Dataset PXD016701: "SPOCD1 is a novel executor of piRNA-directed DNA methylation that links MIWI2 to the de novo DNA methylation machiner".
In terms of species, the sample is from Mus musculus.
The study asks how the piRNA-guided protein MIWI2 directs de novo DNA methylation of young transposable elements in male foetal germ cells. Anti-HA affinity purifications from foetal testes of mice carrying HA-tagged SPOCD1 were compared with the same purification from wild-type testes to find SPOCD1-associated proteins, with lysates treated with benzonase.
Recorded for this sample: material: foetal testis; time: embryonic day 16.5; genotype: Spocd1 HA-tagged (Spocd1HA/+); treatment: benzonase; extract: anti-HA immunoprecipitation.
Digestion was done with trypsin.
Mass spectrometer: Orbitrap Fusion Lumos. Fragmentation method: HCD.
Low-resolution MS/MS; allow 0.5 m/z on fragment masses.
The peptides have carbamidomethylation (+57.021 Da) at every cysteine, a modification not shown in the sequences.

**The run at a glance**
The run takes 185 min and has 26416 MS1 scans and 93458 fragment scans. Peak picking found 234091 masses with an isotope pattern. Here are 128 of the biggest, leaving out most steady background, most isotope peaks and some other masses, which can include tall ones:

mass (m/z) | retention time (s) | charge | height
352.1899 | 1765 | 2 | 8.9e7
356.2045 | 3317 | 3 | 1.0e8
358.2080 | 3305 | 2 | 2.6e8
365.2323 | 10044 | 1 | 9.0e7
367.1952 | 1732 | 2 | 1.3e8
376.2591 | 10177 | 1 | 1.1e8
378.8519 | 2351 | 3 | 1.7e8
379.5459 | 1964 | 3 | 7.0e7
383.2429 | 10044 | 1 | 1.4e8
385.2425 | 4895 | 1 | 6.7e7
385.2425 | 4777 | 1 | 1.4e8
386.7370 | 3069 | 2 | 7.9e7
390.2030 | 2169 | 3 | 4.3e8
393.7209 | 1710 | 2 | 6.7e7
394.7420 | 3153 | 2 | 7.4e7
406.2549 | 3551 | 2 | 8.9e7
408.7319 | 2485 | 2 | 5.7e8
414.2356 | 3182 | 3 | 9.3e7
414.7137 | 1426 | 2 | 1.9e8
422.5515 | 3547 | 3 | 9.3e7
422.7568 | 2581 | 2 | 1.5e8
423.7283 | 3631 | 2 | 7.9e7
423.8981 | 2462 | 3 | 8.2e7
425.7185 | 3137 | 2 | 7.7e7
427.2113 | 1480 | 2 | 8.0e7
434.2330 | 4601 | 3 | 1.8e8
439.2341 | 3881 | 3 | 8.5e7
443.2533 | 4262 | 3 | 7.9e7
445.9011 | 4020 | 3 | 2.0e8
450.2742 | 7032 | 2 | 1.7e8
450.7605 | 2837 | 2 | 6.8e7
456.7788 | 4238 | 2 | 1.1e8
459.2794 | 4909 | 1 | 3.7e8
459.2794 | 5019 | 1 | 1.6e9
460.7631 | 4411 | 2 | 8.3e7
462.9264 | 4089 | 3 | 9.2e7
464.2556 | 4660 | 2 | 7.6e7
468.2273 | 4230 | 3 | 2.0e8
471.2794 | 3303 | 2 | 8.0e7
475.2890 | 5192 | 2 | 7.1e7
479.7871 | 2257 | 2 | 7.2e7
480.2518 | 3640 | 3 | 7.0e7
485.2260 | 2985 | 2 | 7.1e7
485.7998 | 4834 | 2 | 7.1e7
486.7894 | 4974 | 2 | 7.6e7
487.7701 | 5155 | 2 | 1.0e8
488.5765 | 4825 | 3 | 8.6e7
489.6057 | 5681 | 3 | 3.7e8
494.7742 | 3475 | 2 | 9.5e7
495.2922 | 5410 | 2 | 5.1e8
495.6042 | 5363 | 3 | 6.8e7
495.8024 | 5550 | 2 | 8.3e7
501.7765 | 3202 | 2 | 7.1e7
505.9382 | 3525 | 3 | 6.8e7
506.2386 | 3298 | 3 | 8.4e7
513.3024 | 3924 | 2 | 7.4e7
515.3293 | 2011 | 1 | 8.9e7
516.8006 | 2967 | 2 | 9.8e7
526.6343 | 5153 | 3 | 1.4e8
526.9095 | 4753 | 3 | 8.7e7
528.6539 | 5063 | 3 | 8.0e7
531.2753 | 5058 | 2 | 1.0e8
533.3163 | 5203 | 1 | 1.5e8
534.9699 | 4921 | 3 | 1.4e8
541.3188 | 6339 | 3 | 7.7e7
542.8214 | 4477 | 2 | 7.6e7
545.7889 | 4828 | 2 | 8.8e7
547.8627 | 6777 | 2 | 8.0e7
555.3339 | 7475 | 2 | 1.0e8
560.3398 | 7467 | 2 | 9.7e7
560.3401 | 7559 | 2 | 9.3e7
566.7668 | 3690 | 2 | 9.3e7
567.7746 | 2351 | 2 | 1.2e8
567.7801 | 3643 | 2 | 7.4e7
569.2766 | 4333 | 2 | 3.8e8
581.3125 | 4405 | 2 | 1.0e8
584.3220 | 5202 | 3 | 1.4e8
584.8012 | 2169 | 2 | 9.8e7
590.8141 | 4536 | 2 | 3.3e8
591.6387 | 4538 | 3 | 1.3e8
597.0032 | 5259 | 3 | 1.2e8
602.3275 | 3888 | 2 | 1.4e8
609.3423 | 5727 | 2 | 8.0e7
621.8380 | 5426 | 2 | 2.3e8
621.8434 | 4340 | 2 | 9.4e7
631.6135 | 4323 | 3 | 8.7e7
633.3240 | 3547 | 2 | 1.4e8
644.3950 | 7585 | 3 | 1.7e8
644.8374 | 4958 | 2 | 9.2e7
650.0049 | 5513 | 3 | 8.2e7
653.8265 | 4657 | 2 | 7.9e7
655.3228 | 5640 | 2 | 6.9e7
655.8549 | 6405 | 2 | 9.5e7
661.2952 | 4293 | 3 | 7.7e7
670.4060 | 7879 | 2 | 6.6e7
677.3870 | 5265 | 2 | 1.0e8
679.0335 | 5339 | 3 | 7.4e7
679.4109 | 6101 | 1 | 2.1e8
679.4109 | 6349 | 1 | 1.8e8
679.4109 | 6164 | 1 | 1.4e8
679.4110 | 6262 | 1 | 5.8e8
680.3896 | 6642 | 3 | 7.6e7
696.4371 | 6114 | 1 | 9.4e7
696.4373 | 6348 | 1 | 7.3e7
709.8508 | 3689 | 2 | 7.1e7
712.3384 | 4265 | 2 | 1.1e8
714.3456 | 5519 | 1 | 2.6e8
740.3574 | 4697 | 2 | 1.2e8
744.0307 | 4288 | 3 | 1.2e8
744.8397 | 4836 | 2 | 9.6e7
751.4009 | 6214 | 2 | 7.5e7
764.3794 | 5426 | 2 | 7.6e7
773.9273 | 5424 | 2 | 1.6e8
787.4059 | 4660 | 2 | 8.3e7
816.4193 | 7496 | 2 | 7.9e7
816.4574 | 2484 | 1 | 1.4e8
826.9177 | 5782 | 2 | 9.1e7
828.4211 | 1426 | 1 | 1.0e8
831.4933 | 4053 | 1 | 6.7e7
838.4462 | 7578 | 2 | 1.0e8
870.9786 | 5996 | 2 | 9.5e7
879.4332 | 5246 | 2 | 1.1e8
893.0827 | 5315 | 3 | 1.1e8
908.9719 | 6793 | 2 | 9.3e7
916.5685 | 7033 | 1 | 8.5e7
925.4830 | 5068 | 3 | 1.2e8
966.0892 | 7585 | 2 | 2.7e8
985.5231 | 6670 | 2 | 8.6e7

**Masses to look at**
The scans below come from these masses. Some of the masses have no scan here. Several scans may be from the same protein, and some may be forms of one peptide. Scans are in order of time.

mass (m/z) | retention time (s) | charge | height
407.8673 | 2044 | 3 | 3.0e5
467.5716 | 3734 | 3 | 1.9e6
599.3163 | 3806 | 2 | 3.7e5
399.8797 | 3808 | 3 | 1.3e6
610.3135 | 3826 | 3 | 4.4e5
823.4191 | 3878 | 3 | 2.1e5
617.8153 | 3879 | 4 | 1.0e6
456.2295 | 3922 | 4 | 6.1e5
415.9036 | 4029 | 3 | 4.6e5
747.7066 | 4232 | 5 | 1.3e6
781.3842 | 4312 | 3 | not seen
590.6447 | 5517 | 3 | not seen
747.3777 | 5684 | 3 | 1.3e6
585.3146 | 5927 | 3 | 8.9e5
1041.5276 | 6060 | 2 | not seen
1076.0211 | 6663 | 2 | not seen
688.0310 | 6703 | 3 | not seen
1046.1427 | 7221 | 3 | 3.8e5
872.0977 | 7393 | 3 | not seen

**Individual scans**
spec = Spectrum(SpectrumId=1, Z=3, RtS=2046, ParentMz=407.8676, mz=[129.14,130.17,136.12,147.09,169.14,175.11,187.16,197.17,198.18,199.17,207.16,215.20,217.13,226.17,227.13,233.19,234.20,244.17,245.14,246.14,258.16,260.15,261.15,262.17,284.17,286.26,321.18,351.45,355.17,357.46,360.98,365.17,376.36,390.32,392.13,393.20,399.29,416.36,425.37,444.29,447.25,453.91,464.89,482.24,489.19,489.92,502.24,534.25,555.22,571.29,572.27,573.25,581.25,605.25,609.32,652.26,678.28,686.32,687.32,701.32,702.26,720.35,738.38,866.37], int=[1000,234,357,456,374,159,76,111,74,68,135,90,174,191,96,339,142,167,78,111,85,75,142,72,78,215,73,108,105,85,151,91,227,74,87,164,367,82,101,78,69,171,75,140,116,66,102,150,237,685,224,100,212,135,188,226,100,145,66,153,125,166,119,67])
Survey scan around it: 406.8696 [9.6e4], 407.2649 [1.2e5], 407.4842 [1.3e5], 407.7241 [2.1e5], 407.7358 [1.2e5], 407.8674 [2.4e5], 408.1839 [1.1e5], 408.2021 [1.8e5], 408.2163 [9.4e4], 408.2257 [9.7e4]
Proposed sequence: LMAGEDASGSKR
Posterior probability: 0.99
Matched peaks: y1 (175.11) | y3 (390.32) | y4 (447.25) | y5 (534.25) | y6 (605.25) | y7 (720.35) | y7 2+ (360.98) | y8 2+ (425.37) | y9 2+ (453.91) | y10 2+ (489.19) | y11 2+ (555.22) | b5 (502.24) | y2-NH3 (286.26) | b4-H2O (355.17) | a2 (217.13)

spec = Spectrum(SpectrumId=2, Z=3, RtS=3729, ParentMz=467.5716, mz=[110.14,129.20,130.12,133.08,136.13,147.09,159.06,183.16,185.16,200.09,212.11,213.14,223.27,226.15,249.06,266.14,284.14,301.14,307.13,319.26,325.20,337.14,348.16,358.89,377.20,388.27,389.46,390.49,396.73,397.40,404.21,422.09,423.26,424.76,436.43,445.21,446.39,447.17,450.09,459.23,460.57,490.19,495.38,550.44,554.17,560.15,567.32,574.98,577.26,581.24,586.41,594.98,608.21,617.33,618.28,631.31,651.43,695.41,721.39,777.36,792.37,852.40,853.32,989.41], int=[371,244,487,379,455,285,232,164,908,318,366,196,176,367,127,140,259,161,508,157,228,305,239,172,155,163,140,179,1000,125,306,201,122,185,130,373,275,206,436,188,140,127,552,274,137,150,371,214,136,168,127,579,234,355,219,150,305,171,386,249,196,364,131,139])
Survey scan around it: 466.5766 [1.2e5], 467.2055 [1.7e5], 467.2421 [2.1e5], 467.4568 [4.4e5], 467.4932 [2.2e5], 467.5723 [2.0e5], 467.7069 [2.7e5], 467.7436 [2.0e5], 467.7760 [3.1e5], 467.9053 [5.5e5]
Proposed sequence: VIAQHMLSVDCK
Posterior probability: 0.99
Matched peaks: y1 (147.09) | y2 (307.13) | y3 (422.09) | y5 (608.21) | y6 (721.39) | y7 (852.40) | y8 (989.41) | y8 2+ (495.38) | y10 2+ (594.98) | y11 2+ (651.43) | b3 (284.14) | b7 2+ (397.40) | b9 2+ (490.19) | y1-NH3 (130.12) | y9-H2O 2+ (550.44) | b3-H2O (266.14) | b7-H2O 2+ (388.27) | a2 (185.16) | Imm-H (110.14) | y7 iso1 (853.32)

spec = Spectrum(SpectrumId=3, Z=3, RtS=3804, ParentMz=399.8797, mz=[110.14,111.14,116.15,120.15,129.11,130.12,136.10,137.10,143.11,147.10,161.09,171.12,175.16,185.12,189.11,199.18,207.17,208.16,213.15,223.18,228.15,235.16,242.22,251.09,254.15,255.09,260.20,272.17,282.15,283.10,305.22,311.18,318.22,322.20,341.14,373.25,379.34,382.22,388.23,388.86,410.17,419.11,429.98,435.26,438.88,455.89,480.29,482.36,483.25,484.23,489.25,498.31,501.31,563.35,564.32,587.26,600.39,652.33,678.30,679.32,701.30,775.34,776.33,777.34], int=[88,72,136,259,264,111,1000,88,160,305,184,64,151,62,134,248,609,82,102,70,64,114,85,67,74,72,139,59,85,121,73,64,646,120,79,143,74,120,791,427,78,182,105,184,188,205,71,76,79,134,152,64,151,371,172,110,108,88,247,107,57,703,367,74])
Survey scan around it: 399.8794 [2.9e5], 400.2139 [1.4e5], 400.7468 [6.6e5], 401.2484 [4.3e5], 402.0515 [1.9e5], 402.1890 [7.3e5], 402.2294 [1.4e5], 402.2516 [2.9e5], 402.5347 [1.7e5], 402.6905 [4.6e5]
Proposed sequence: AYSTPDKIFR
Posterior probability: 0.99
Matched peaks: y1 (175.16) | y3 (435.26) | y4 (563.35) | y4 2+ (282.15) | y5 (678.30) | y6 (775.34) | y6 2+ (388.23) | y8 2+ (482.36) | b2 (235.16) | b6 2+ (318.22) | b7 2+ (382.22) | y6-H2O 2+ (379.34) | b7-H2O 2+ (373.25) | a2 (207.17) | y2 or b3 (322.20) | b8 2+ or y7 2+ (438.88) | Imm-F (120.15) | Imm-Y (136.10) | y4 iso1 (564.32) | y5 iso1 (679.32) | y6 iso1 (776.33)

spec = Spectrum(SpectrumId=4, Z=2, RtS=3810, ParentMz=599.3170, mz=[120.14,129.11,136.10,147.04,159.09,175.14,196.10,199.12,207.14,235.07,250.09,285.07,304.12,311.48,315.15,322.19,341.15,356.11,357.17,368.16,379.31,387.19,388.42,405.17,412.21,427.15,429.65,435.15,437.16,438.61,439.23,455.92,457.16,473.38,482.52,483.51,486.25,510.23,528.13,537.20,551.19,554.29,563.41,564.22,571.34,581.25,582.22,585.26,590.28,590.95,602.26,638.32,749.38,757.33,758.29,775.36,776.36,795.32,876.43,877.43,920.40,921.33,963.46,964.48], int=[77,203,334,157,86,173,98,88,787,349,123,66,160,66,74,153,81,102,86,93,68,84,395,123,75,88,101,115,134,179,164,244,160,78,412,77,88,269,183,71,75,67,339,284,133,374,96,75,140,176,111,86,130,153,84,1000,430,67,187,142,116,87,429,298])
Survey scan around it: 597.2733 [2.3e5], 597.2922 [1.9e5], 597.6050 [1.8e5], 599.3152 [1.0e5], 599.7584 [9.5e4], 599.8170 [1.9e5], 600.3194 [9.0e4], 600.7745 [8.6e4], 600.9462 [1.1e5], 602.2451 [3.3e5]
The same neutral mass as scan 3, in a different charge state and at about the same time. The peaks in common include scan 3's b2, y1, y3, y4, y6, y6 2+ and y8 2+.
Proposed sequence: AYSTPDKIFR
Posterior probability: 0.99
Matched peaks: y1 (175.14) | y3 (435.15) | y4 (563.41) | y6 (775.36) | y6 2+ (388.42) | y8 (963.46) | y8 2+ (482.52) | b2 (235.07) | y6-H2O 2+ (379.31) | y8-H2O 2+ (473.38) | b4-H2O (405.17) | a2 (207.14) | b3-H2O or y2-H2O (304.12) | y2 or b3 (322.19) | y7 or b8 (876.43) | prec-H2O 2+ (590.28) | Imm-F (120.14) | Imm-Y (136.10) | y6 iso1 (776.36) | y8 iso1 (964.48)

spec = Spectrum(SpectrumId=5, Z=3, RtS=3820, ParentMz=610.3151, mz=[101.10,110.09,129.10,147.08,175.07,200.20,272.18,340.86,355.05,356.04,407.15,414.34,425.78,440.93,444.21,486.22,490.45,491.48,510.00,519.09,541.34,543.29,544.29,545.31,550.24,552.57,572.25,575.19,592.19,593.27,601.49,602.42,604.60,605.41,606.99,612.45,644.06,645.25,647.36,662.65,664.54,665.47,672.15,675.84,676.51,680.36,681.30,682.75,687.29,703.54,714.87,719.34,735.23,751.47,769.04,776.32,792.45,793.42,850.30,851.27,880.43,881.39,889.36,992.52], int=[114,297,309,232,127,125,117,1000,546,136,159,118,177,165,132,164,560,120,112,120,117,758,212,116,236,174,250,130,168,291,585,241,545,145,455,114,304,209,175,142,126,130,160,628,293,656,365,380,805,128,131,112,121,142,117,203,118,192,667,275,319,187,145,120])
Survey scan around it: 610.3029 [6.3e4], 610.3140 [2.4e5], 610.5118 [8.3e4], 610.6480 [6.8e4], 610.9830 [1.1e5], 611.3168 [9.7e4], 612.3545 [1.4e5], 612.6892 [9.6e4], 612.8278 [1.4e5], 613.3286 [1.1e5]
Proposed sequence: RTDAYQDVSIHGTLPR
Posterior probability: 0.99
Matched peaks: y1 (175.07) | y2 (272.18) | y4 (486.22) | y5 (543.29) | y6 (680.36) | y6 2+ (340.86) | y7 (793.42) | y8 (880.43) | y8 2+ (440.93) | y9 2+ (490.45) | b4 (444.21) | b6 (735.23) | b7 (850.30) | b7 2+ (425.78) | b10 2+ (575.19) | b11 2+ (644.06) | a1 (129.10) | prec-H2O 3+ (604.60) | Imm-H (110.09) | y5 iso1 (544.29) | y6 iso1 (681.30) | b7 iso1 (851.27) | y8 iso1 (881.39)

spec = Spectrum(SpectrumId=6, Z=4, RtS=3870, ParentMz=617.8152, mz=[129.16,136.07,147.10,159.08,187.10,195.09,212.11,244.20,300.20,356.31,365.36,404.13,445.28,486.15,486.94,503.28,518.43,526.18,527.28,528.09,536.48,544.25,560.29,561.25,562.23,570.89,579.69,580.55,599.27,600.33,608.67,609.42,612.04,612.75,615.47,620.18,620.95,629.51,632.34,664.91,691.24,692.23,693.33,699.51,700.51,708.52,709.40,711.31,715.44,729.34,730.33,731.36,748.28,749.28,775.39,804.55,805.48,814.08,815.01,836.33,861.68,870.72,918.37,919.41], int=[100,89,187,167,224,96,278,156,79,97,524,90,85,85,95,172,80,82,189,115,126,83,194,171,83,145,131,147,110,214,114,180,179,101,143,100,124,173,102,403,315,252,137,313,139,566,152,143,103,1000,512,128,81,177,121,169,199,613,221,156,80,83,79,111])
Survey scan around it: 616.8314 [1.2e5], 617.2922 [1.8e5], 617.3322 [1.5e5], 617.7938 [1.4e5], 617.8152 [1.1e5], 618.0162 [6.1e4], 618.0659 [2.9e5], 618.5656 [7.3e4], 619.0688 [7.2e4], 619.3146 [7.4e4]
Proposed sequence: APHKGPPGDDVSVASPNIPETGTPK
Posterior probability: 0.99
Matched peaks: y1 (147.10) | y2 (244.20) | y5 (503.28) | y6 (632.34) | y7 (729.34) | y7 2+ (365.36) | y14 2+ (699.51) | y15 2+ (749.28) | b10 2+ (486.94) | b11 2+ (536.48) | b12 2+ (579.69) | b13 2+ (629.51) | b14 2+ (664.91) | b15 2+ (708.52) | b17 2+ (814.08) | b18 2+ (870.72) | y7-H2O (711.31) | b18-H2O 2+ (861.68) | y11 2+ or b12-H2O 2+ (570.89) | y7 iso1 (730.33)

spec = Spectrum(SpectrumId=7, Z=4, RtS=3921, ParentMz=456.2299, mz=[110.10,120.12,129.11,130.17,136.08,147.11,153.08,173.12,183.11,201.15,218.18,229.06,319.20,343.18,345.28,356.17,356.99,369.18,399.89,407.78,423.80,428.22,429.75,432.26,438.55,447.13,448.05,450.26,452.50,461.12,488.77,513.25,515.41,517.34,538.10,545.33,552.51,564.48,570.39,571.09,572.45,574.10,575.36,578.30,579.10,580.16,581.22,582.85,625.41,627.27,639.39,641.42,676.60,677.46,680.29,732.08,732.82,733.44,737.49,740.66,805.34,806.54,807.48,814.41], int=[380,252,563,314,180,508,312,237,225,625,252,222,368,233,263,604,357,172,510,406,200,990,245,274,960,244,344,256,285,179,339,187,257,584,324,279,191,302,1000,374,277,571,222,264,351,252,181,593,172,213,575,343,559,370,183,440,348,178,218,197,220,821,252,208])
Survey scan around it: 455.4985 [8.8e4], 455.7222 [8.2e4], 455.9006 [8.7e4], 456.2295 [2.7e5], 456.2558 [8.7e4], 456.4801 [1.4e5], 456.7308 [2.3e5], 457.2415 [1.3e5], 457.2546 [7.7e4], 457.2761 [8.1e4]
Proposed sequence: LPMQAHDSHEMLLTAK
Posterior probability: 0.99
Matched peaks: y1 (147.11) | y2 (218.18) | y3 (319.20) | y4 (432.26) | y5 (545.33) | y7 (805.34) | y9 2+ (515.41) | y11 2+ (641.42) | y11 3+ (428.22) | y14 2+ (806.54) | y14 3+ (538.10) | y15 3+ (570.39) | b10 2+ (574.10) | b11 2+ (639.39) | y1-H2O (129.11) | a2 (183.11) | a5 (513.25) | y6 or y12 2+ (676.60) | Imm-H (110.10)

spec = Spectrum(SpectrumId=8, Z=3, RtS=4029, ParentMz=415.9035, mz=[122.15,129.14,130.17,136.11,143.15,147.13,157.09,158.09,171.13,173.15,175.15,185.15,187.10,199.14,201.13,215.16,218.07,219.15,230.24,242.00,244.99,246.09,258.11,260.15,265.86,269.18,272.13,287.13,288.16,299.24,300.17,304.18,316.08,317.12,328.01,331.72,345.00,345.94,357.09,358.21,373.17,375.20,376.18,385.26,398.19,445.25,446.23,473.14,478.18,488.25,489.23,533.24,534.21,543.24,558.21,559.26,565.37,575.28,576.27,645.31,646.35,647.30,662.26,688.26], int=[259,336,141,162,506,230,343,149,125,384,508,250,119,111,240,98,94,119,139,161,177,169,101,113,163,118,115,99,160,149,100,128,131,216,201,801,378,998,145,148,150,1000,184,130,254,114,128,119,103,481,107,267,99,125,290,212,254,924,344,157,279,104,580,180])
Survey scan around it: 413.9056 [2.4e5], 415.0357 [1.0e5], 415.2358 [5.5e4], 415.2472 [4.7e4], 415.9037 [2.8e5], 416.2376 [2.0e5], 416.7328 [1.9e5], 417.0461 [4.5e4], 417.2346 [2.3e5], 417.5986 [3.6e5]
Proposed sequence: LKNMALSIAER
Posterior probability: 0.95
Matched peaks: y1 (175.15) | y2 (304.18) | y3 (375.20) | y4 (488.25) | y5 (575.28) | y5 2+ (288.16) | y6 2+ (345.00) | y1-H2O (157.09) | y2-NH3 (287.13) | y3 iso1 (376.18) | y4 iso1 (489.23) | y5 iso1 (576.27)

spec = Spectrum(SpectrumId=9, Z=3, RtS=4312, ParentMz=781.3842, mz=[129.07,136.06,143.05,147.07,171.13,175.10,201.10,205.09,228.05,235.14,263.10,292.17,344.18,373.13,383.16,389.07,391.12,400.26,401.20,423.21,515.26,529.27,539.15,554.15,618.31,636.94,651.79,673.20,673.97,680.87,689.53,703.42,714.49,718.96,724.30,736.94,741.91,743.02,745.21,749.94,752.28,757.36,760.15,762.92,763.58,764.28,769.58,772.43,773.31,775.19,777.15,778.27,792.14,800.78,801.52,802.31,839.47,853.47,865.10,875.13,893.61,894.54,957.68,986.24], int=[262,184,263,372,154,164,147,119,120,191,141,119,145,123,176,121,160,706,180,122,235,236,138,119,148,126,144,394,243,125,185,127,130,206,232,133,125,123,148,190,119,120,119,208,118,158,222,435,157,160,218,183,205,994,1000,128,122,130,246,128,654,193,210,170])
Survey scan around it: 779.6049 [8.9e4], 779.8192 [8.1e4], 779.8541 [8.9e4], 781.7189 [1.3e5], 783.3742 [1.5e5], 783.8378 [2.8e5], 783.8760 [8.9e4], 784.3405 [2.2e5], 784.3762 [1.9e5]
Proposed sequence: GLGGSGGAGGAPGTPYELAKEDPQR
Posterior probability: 0.99
Matched peaks: y1 (175.10) | y3 (400.26) | y4 (515.26) | y6 (772.43) | y11 2+ (673.20) | y14 2+ (800.78) | y16 2+ (865.10) | y17 2+ (893.61) | y19 2+ (957.68) | y20 2+ (986.24) | b2 (171.13) | b3 (228.05) | b12 (839.47) | b11-H2O or y12 2+ (724.30) | Imm-Y (136.06) | y3 iso1 (401.20) | y6 iso1 (773.31)

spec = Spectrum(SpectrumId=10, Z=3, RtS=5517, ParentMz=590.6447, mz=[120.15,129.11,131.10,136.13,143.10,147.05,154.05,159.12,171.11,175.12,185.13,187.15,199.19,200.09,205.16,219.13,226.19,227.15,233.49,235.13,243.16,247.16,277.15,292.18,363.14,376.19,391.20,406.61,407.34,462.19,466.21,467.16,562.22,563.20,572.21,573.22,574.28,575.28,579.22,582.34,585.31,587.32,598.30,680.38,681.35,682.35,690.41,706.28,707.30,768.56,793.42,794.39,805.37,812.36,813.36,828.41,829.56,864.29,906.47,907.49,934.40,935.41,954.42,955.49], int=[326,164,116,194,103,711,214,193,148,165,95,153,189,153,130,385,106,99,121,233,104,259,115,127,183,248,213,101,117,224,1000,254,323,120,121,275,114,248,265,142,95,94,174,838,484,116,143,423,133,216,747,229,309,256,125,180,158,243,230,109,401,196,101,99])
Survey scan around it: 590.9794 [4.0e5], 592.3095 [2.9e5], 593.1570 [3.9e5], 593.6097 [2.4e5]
Proposed sequence: SM[Oxidation]GVSSGLELITLPHGR
Posterior probability: 0.99
Matched peaks: y1 (175.12) | y3 2+ (185.13) | y4 (466.21) | y5 (579.22) | y6 (680.38) | y7 (793.42) | y8 (906.47) | y10 2+ (575.28) | y13 2+ (690.41) | y15 2+ (768.56) | b2 (235.13) | b3 (292.18) | b4 (391.20) | b9 (864.29) | a4 (363.14) | y4 iso1 (467.16) | y6 iso1 (681.35) | y7 iso1 (794.39) | y8 iso1 (907.49)

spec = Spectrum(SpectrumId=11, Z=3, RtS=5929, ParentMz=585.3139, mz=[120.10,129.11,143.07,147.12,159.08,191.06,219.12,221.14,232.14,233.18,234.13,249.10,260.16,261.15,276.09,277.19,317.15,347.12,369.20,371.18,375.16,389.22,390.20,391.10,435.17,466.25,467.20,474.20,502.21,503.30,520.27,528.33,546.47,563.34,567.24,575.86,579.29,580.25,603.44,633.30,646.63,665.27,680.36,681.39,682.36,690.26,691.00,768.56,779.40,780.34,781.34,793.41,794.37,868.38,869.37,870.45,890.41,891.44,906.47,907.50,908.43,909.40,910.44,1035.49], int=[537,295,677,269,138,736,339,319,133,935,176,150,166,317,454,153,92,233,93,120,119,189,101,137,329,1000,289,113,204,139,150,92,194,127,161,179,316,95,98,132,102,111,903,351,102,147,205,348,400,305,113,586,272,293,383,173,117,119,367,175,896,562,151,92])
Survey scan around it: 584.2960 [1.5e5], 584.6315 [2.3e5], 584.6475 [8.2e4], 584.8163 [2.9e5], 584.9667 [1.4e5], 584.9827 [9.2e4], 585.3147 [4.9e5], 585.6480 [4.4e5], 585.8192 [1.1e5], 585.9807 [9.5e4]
Against scan 10, the neutral mass is about 15.99 Da lighter. The peaks in common include that scan's y4, y5, y6, y7, y8, y13 2+ and y15 2+. Shifted by that mass: scan 10's b2 to 219.12, b3 to 276.09, b4 to 375.16.
Proposed sequence: SMGVSSGLELITLPHGR
Posterior probability: 0.99
Matched peaks: y2 (232.14) | y3 (369.20) | y4 (466.25) | y5 (579.29) | y6 (680.36) | y7 (793.41) | y8 (906.47) | y9 (1035.49) | y11 2+ (603.44) | y13 2+ (690.26) | y15 2+ (768.56) | b2 (219.12) | b3 (276.09) | b4 (375.16) | a2 (191.06) | a4 (347.12) | y4 iso1 (467.20) | y5 iso1 (580.25) | y6 iso1 (681.39) | y7 iso1 (794.37) | y8 iso1 (907.50)

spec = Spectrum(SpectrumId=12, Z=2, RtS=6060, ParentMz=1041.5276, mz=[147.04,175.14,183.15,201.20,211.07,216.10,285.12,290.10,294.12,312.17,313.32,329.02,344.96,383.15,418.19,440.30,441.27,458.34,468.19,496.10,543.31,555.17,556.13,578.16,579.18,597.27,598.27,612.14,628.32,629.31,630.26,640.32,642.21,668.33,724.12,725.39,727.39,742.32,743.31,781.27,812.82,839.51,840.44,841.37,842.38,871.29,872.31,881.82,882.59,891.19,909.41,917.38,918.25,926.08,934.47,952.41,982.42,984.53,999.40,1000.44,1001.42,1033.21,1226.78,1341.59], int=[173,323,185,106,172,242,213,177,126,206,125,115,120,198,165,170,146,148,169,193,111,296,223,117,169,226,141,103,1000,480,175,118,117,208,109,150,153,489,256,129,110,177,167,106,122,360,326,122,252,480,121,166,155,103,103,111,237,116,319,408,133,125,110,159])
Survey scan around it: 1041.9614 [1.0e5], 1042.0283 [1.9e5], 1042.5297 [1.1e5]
Proposed sequence: QSSPLTQDIIQENPLQDR
Posterior probability: 0.99
Matched peaks: y1 (175.14) | y2 (290.10) | y3 (418.19) | y5 (628.32) | y7 (871.29) | y8 (999.40) | b2 (216.10) | y8-NH3 (982.42) | b3-H2O (285.12) | b4-NH3 (383.15) | b5-NH3 (496.10) | b6-NH3 (597.27) | b9-H2O (952.41) | b7-NH3 or y6-NH3 (725.39) | y6 or b7 (742.32) | y5 iso1 (629.31)

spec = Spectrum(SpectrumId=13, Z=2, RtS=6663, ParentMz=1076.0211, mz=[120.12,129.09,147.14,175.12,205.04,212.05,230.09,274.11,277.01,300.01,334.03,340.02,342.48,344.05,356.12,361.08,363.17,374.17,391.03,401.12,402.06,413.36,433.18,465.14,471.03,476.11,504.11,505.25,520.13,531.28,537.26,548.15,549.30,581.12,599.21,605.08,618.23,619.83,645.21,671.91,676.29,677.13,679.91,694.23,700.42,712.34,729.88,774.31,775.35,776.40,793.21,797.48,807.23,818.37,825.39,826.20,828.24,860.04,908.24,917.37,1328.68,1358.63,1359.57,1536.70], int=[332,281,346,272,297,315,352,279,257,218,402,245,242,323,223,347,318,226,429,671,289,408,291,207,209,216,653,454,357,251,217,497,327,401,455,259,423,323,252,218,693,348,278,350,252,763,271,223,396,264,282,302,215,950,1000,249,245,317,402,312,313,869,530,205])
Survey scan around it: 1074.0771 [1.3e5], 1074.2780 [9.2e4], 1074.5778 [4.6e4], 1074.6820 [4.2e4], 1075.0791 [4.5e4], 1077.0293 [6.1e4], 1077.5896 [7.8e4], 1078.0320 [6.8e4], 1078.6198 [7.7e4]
Proposed sequence: QTMGFEVPGLTSEENGLSVR
Posterior probability: 0.90
Matched peaks: y1 (175.12) | y2 (274.11) | y5 (531.28) | y6 (645.21) | y7 (774.31) | y13 (1358.63) | y13 2+ (679.91) | y14 2+ (729.88) | b2 (230.09) | b6 (694.23) | b7 (793.21) | b2-H2O (212.05) | b3-NH3 (344.05) | b4-NH3 (401.12) | b5-NH3 (548.15) | b6-H2O (676.29) | b7-H2O (775.35) | b3 or y3 (361.08) | a5 or y10-H2O 2+ (537.26) | Imm-F (120.12) | b6-H2O iso1 (677.13) | y13 iso1 (1359.57)

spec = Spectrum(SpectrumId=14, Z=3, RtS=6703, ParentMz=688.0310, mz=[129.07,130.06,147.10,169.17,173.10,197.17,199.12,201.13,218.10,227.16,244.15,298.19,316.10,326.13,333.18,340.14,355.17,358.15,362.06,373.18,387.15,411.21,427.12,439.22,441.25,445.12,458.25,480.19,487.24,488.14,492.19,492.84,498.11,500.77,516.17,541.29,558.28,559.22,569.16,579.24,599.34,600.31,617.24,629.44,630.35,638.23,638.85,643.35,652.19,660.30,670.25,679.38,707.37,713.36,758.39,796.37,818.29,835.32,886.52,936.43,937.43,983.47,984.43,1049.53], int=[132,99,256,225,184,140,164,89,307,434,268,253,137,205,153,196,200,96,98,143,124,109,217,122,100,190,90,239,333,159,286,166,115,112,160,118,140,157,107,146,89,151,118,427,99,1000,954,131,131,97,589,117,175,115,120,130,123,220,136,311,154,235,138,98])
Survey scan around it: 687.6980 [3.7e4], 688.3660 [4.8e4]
Proposed sequence: ATGMLLQYTVPGAEAAAQLR selected as M+1
Posterior probability: 0.90
Matched peaks: y4 (487.24) | y4 2+ (244.15) | y5 (558.28) | y6 (629.44) | y7 (758.39) | y9 (886.52) | y10 (983.47) | y10 2+ (492.19) | b2 (173.10) | y6 iso1 (630.35) | y10 iso1 (984.43)

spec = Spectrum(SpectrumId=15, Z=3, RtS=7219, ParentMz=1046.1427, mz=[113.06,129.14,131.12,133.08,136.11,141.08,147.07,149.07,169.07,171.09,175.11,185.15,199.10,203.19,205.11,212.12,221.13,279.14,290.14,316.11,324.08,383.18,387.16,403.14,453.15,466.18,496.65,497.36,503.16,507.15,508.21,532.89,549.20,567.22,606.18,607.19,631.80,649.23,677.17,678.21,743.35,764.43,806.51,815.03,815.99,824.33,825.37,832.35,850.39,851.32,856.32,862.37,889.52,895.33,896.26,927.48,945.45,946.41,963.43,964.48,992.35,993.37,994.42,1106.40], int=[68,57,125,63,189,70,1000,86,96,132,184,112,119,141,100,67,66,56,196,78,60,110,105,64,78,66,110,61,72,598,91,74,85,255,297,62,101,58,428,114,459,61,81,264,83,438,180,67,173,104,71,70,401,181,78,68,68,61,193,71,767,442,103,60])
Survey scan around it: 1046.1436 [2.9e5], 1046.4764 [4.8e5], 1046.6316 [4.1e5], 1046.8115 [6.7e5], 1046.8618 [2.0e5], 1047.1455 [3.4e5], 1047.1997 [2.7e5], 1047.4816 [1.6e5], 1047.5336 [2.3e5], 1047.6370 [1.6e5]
Proposed sequence: TPPSPSPWLTSEANYCELNPAFAVGCDR
Posterior probability: 0.99
Matched peaks: y1 (175.11) | y2 (290.14) | y4 (507.15) | y5 (606.18) | y6 (677.17) | y7 (824.33) | y8 (895.33) | y9 (992.35) | y9 2+ (496.65) | y10 (1106.40) | b2 (199.10) | b4 (383.18) | b6 (567.22) | b8 (850.39) | b9 (963.43) | b15 2+ (815.03) | b6-H2O (549.20) | b8-H2O (832.35) | b9-H2O (945.45) | a2 (171.09) | Imm-Y (136.11) | y4 iso1 (508.21) | y5 iso1 (607.19) | y6 iso1 (678.21) | y7 iso1 (825.37) | b8 iso1 (851.32) | y8 iso1 (896.26) | b9 iso1 (964.48)

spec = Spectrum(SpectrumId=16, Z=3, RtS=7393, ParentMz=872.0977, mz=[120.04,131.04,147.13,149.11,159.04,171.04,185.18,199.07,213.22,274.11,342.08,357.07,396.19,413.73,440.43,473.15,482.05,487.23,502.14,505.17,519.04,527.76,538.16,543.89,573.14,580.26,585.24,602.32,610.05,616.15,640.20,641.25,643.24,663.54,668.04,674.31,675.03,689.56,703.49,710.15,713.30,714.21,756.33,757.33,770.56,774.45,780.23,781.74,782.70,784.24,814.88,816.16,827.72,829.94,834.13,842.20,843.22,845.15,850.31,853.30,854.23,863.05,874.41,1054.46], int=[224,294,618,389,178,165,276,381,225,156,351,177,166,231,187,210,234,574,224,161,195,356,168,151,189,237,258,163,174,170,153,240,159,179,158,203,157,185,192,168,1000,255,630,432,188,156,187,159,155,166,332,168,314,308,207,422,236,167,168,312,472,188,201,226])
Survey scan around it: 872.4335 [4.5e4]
Proposed sequence: LLQQFTACLLDVASPDEPEPGASR
Posterior probability: 0.90
Matched peaks: y5 (487.23) | y6 (616.15) | y7 (713.30) | y8 (842.20) | y10 (1054.46) | y10 2+ (527.76) | y15 2+ (770.56) | a2 (199.07) | a7 (774.45) | Imm-F (120.04) | y7 iso1 (714.21) | y8 iso1 (843.22)

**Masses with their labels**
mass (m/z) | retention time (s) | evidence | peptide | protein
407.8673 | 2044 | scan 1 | LMAGEDASGSKR | Zfyve21
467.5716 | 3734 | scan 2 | VIAQHMLSVDCK | Bcar3
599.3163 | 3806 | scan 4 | AYSTPDKIFR | Micu1
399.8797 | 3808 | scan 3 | AYSTPDKIFR | Micu1
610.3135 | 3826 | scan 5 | RTDAYQDVSIHGTLPR | Bcar3
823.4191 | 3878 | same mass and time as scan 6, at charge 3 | APHKGPPGDDVSVASPNIPETGTPK | Hbs1l
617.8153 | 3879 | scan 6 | APHKGPPGDDVSVASPNIPETGTPK | Hbs1l
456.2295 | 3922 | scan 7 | LPMQAHDSHEMLLTAK | Bcar3
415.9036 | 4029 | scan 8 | LKNMALSIAER | Nup93
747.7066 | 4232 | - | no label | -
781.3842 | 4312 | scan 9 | GLGGSGGAGGAPGTPYELAKEDPQR | Prr12
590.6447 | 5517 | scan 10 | SM[Oxidation]GVSSGLELITLPHGR | Bcar3
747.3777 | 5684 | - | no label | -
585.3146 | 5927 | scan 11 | SMGVSSGLELITLPHGR | Bcar3
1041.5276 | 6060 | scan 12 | QSSPLTQDIIQENPLQDR | Bcar3
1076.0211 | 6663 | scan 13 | QTMGFEVPGLTSEENGLSVR | Hbs1l
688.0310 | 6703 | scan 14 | ATGMLLQYTVPGAEAAAQLR selected as M+1 | Zfyve21
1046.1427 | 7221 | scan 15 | TPPSPSPWLTSEANYCELNPAFAVGCDR | Bcar3
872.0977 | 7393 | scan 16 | LLQQFTACLLDVASPDEPEPGASR | Chaf1a

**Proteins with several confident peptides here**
- Scans 1 and 14: 2 peptides of Zinc finger FYVE domain-containing protein 21 (Zfyve21, Q8VCM3). These scans cover residues 181-212 of its 234 residues.
- Scans 2, 5, 7, 10, 11, 12 and 15: 6 peptides of Breast cancer anti-estrogen resistance protein 3 homolog (Bcar3, Q9QZK2). These scans cover residues 38-53, 75-92, 410-437, 441-456, 546-557 and 571-587 of its 820 residues.
- Scans 6 and 13: 2 peptides of HBS1-like protein (Hbs1l, Q69ZS7). These scans cover residues 168-212 of its 682 residues.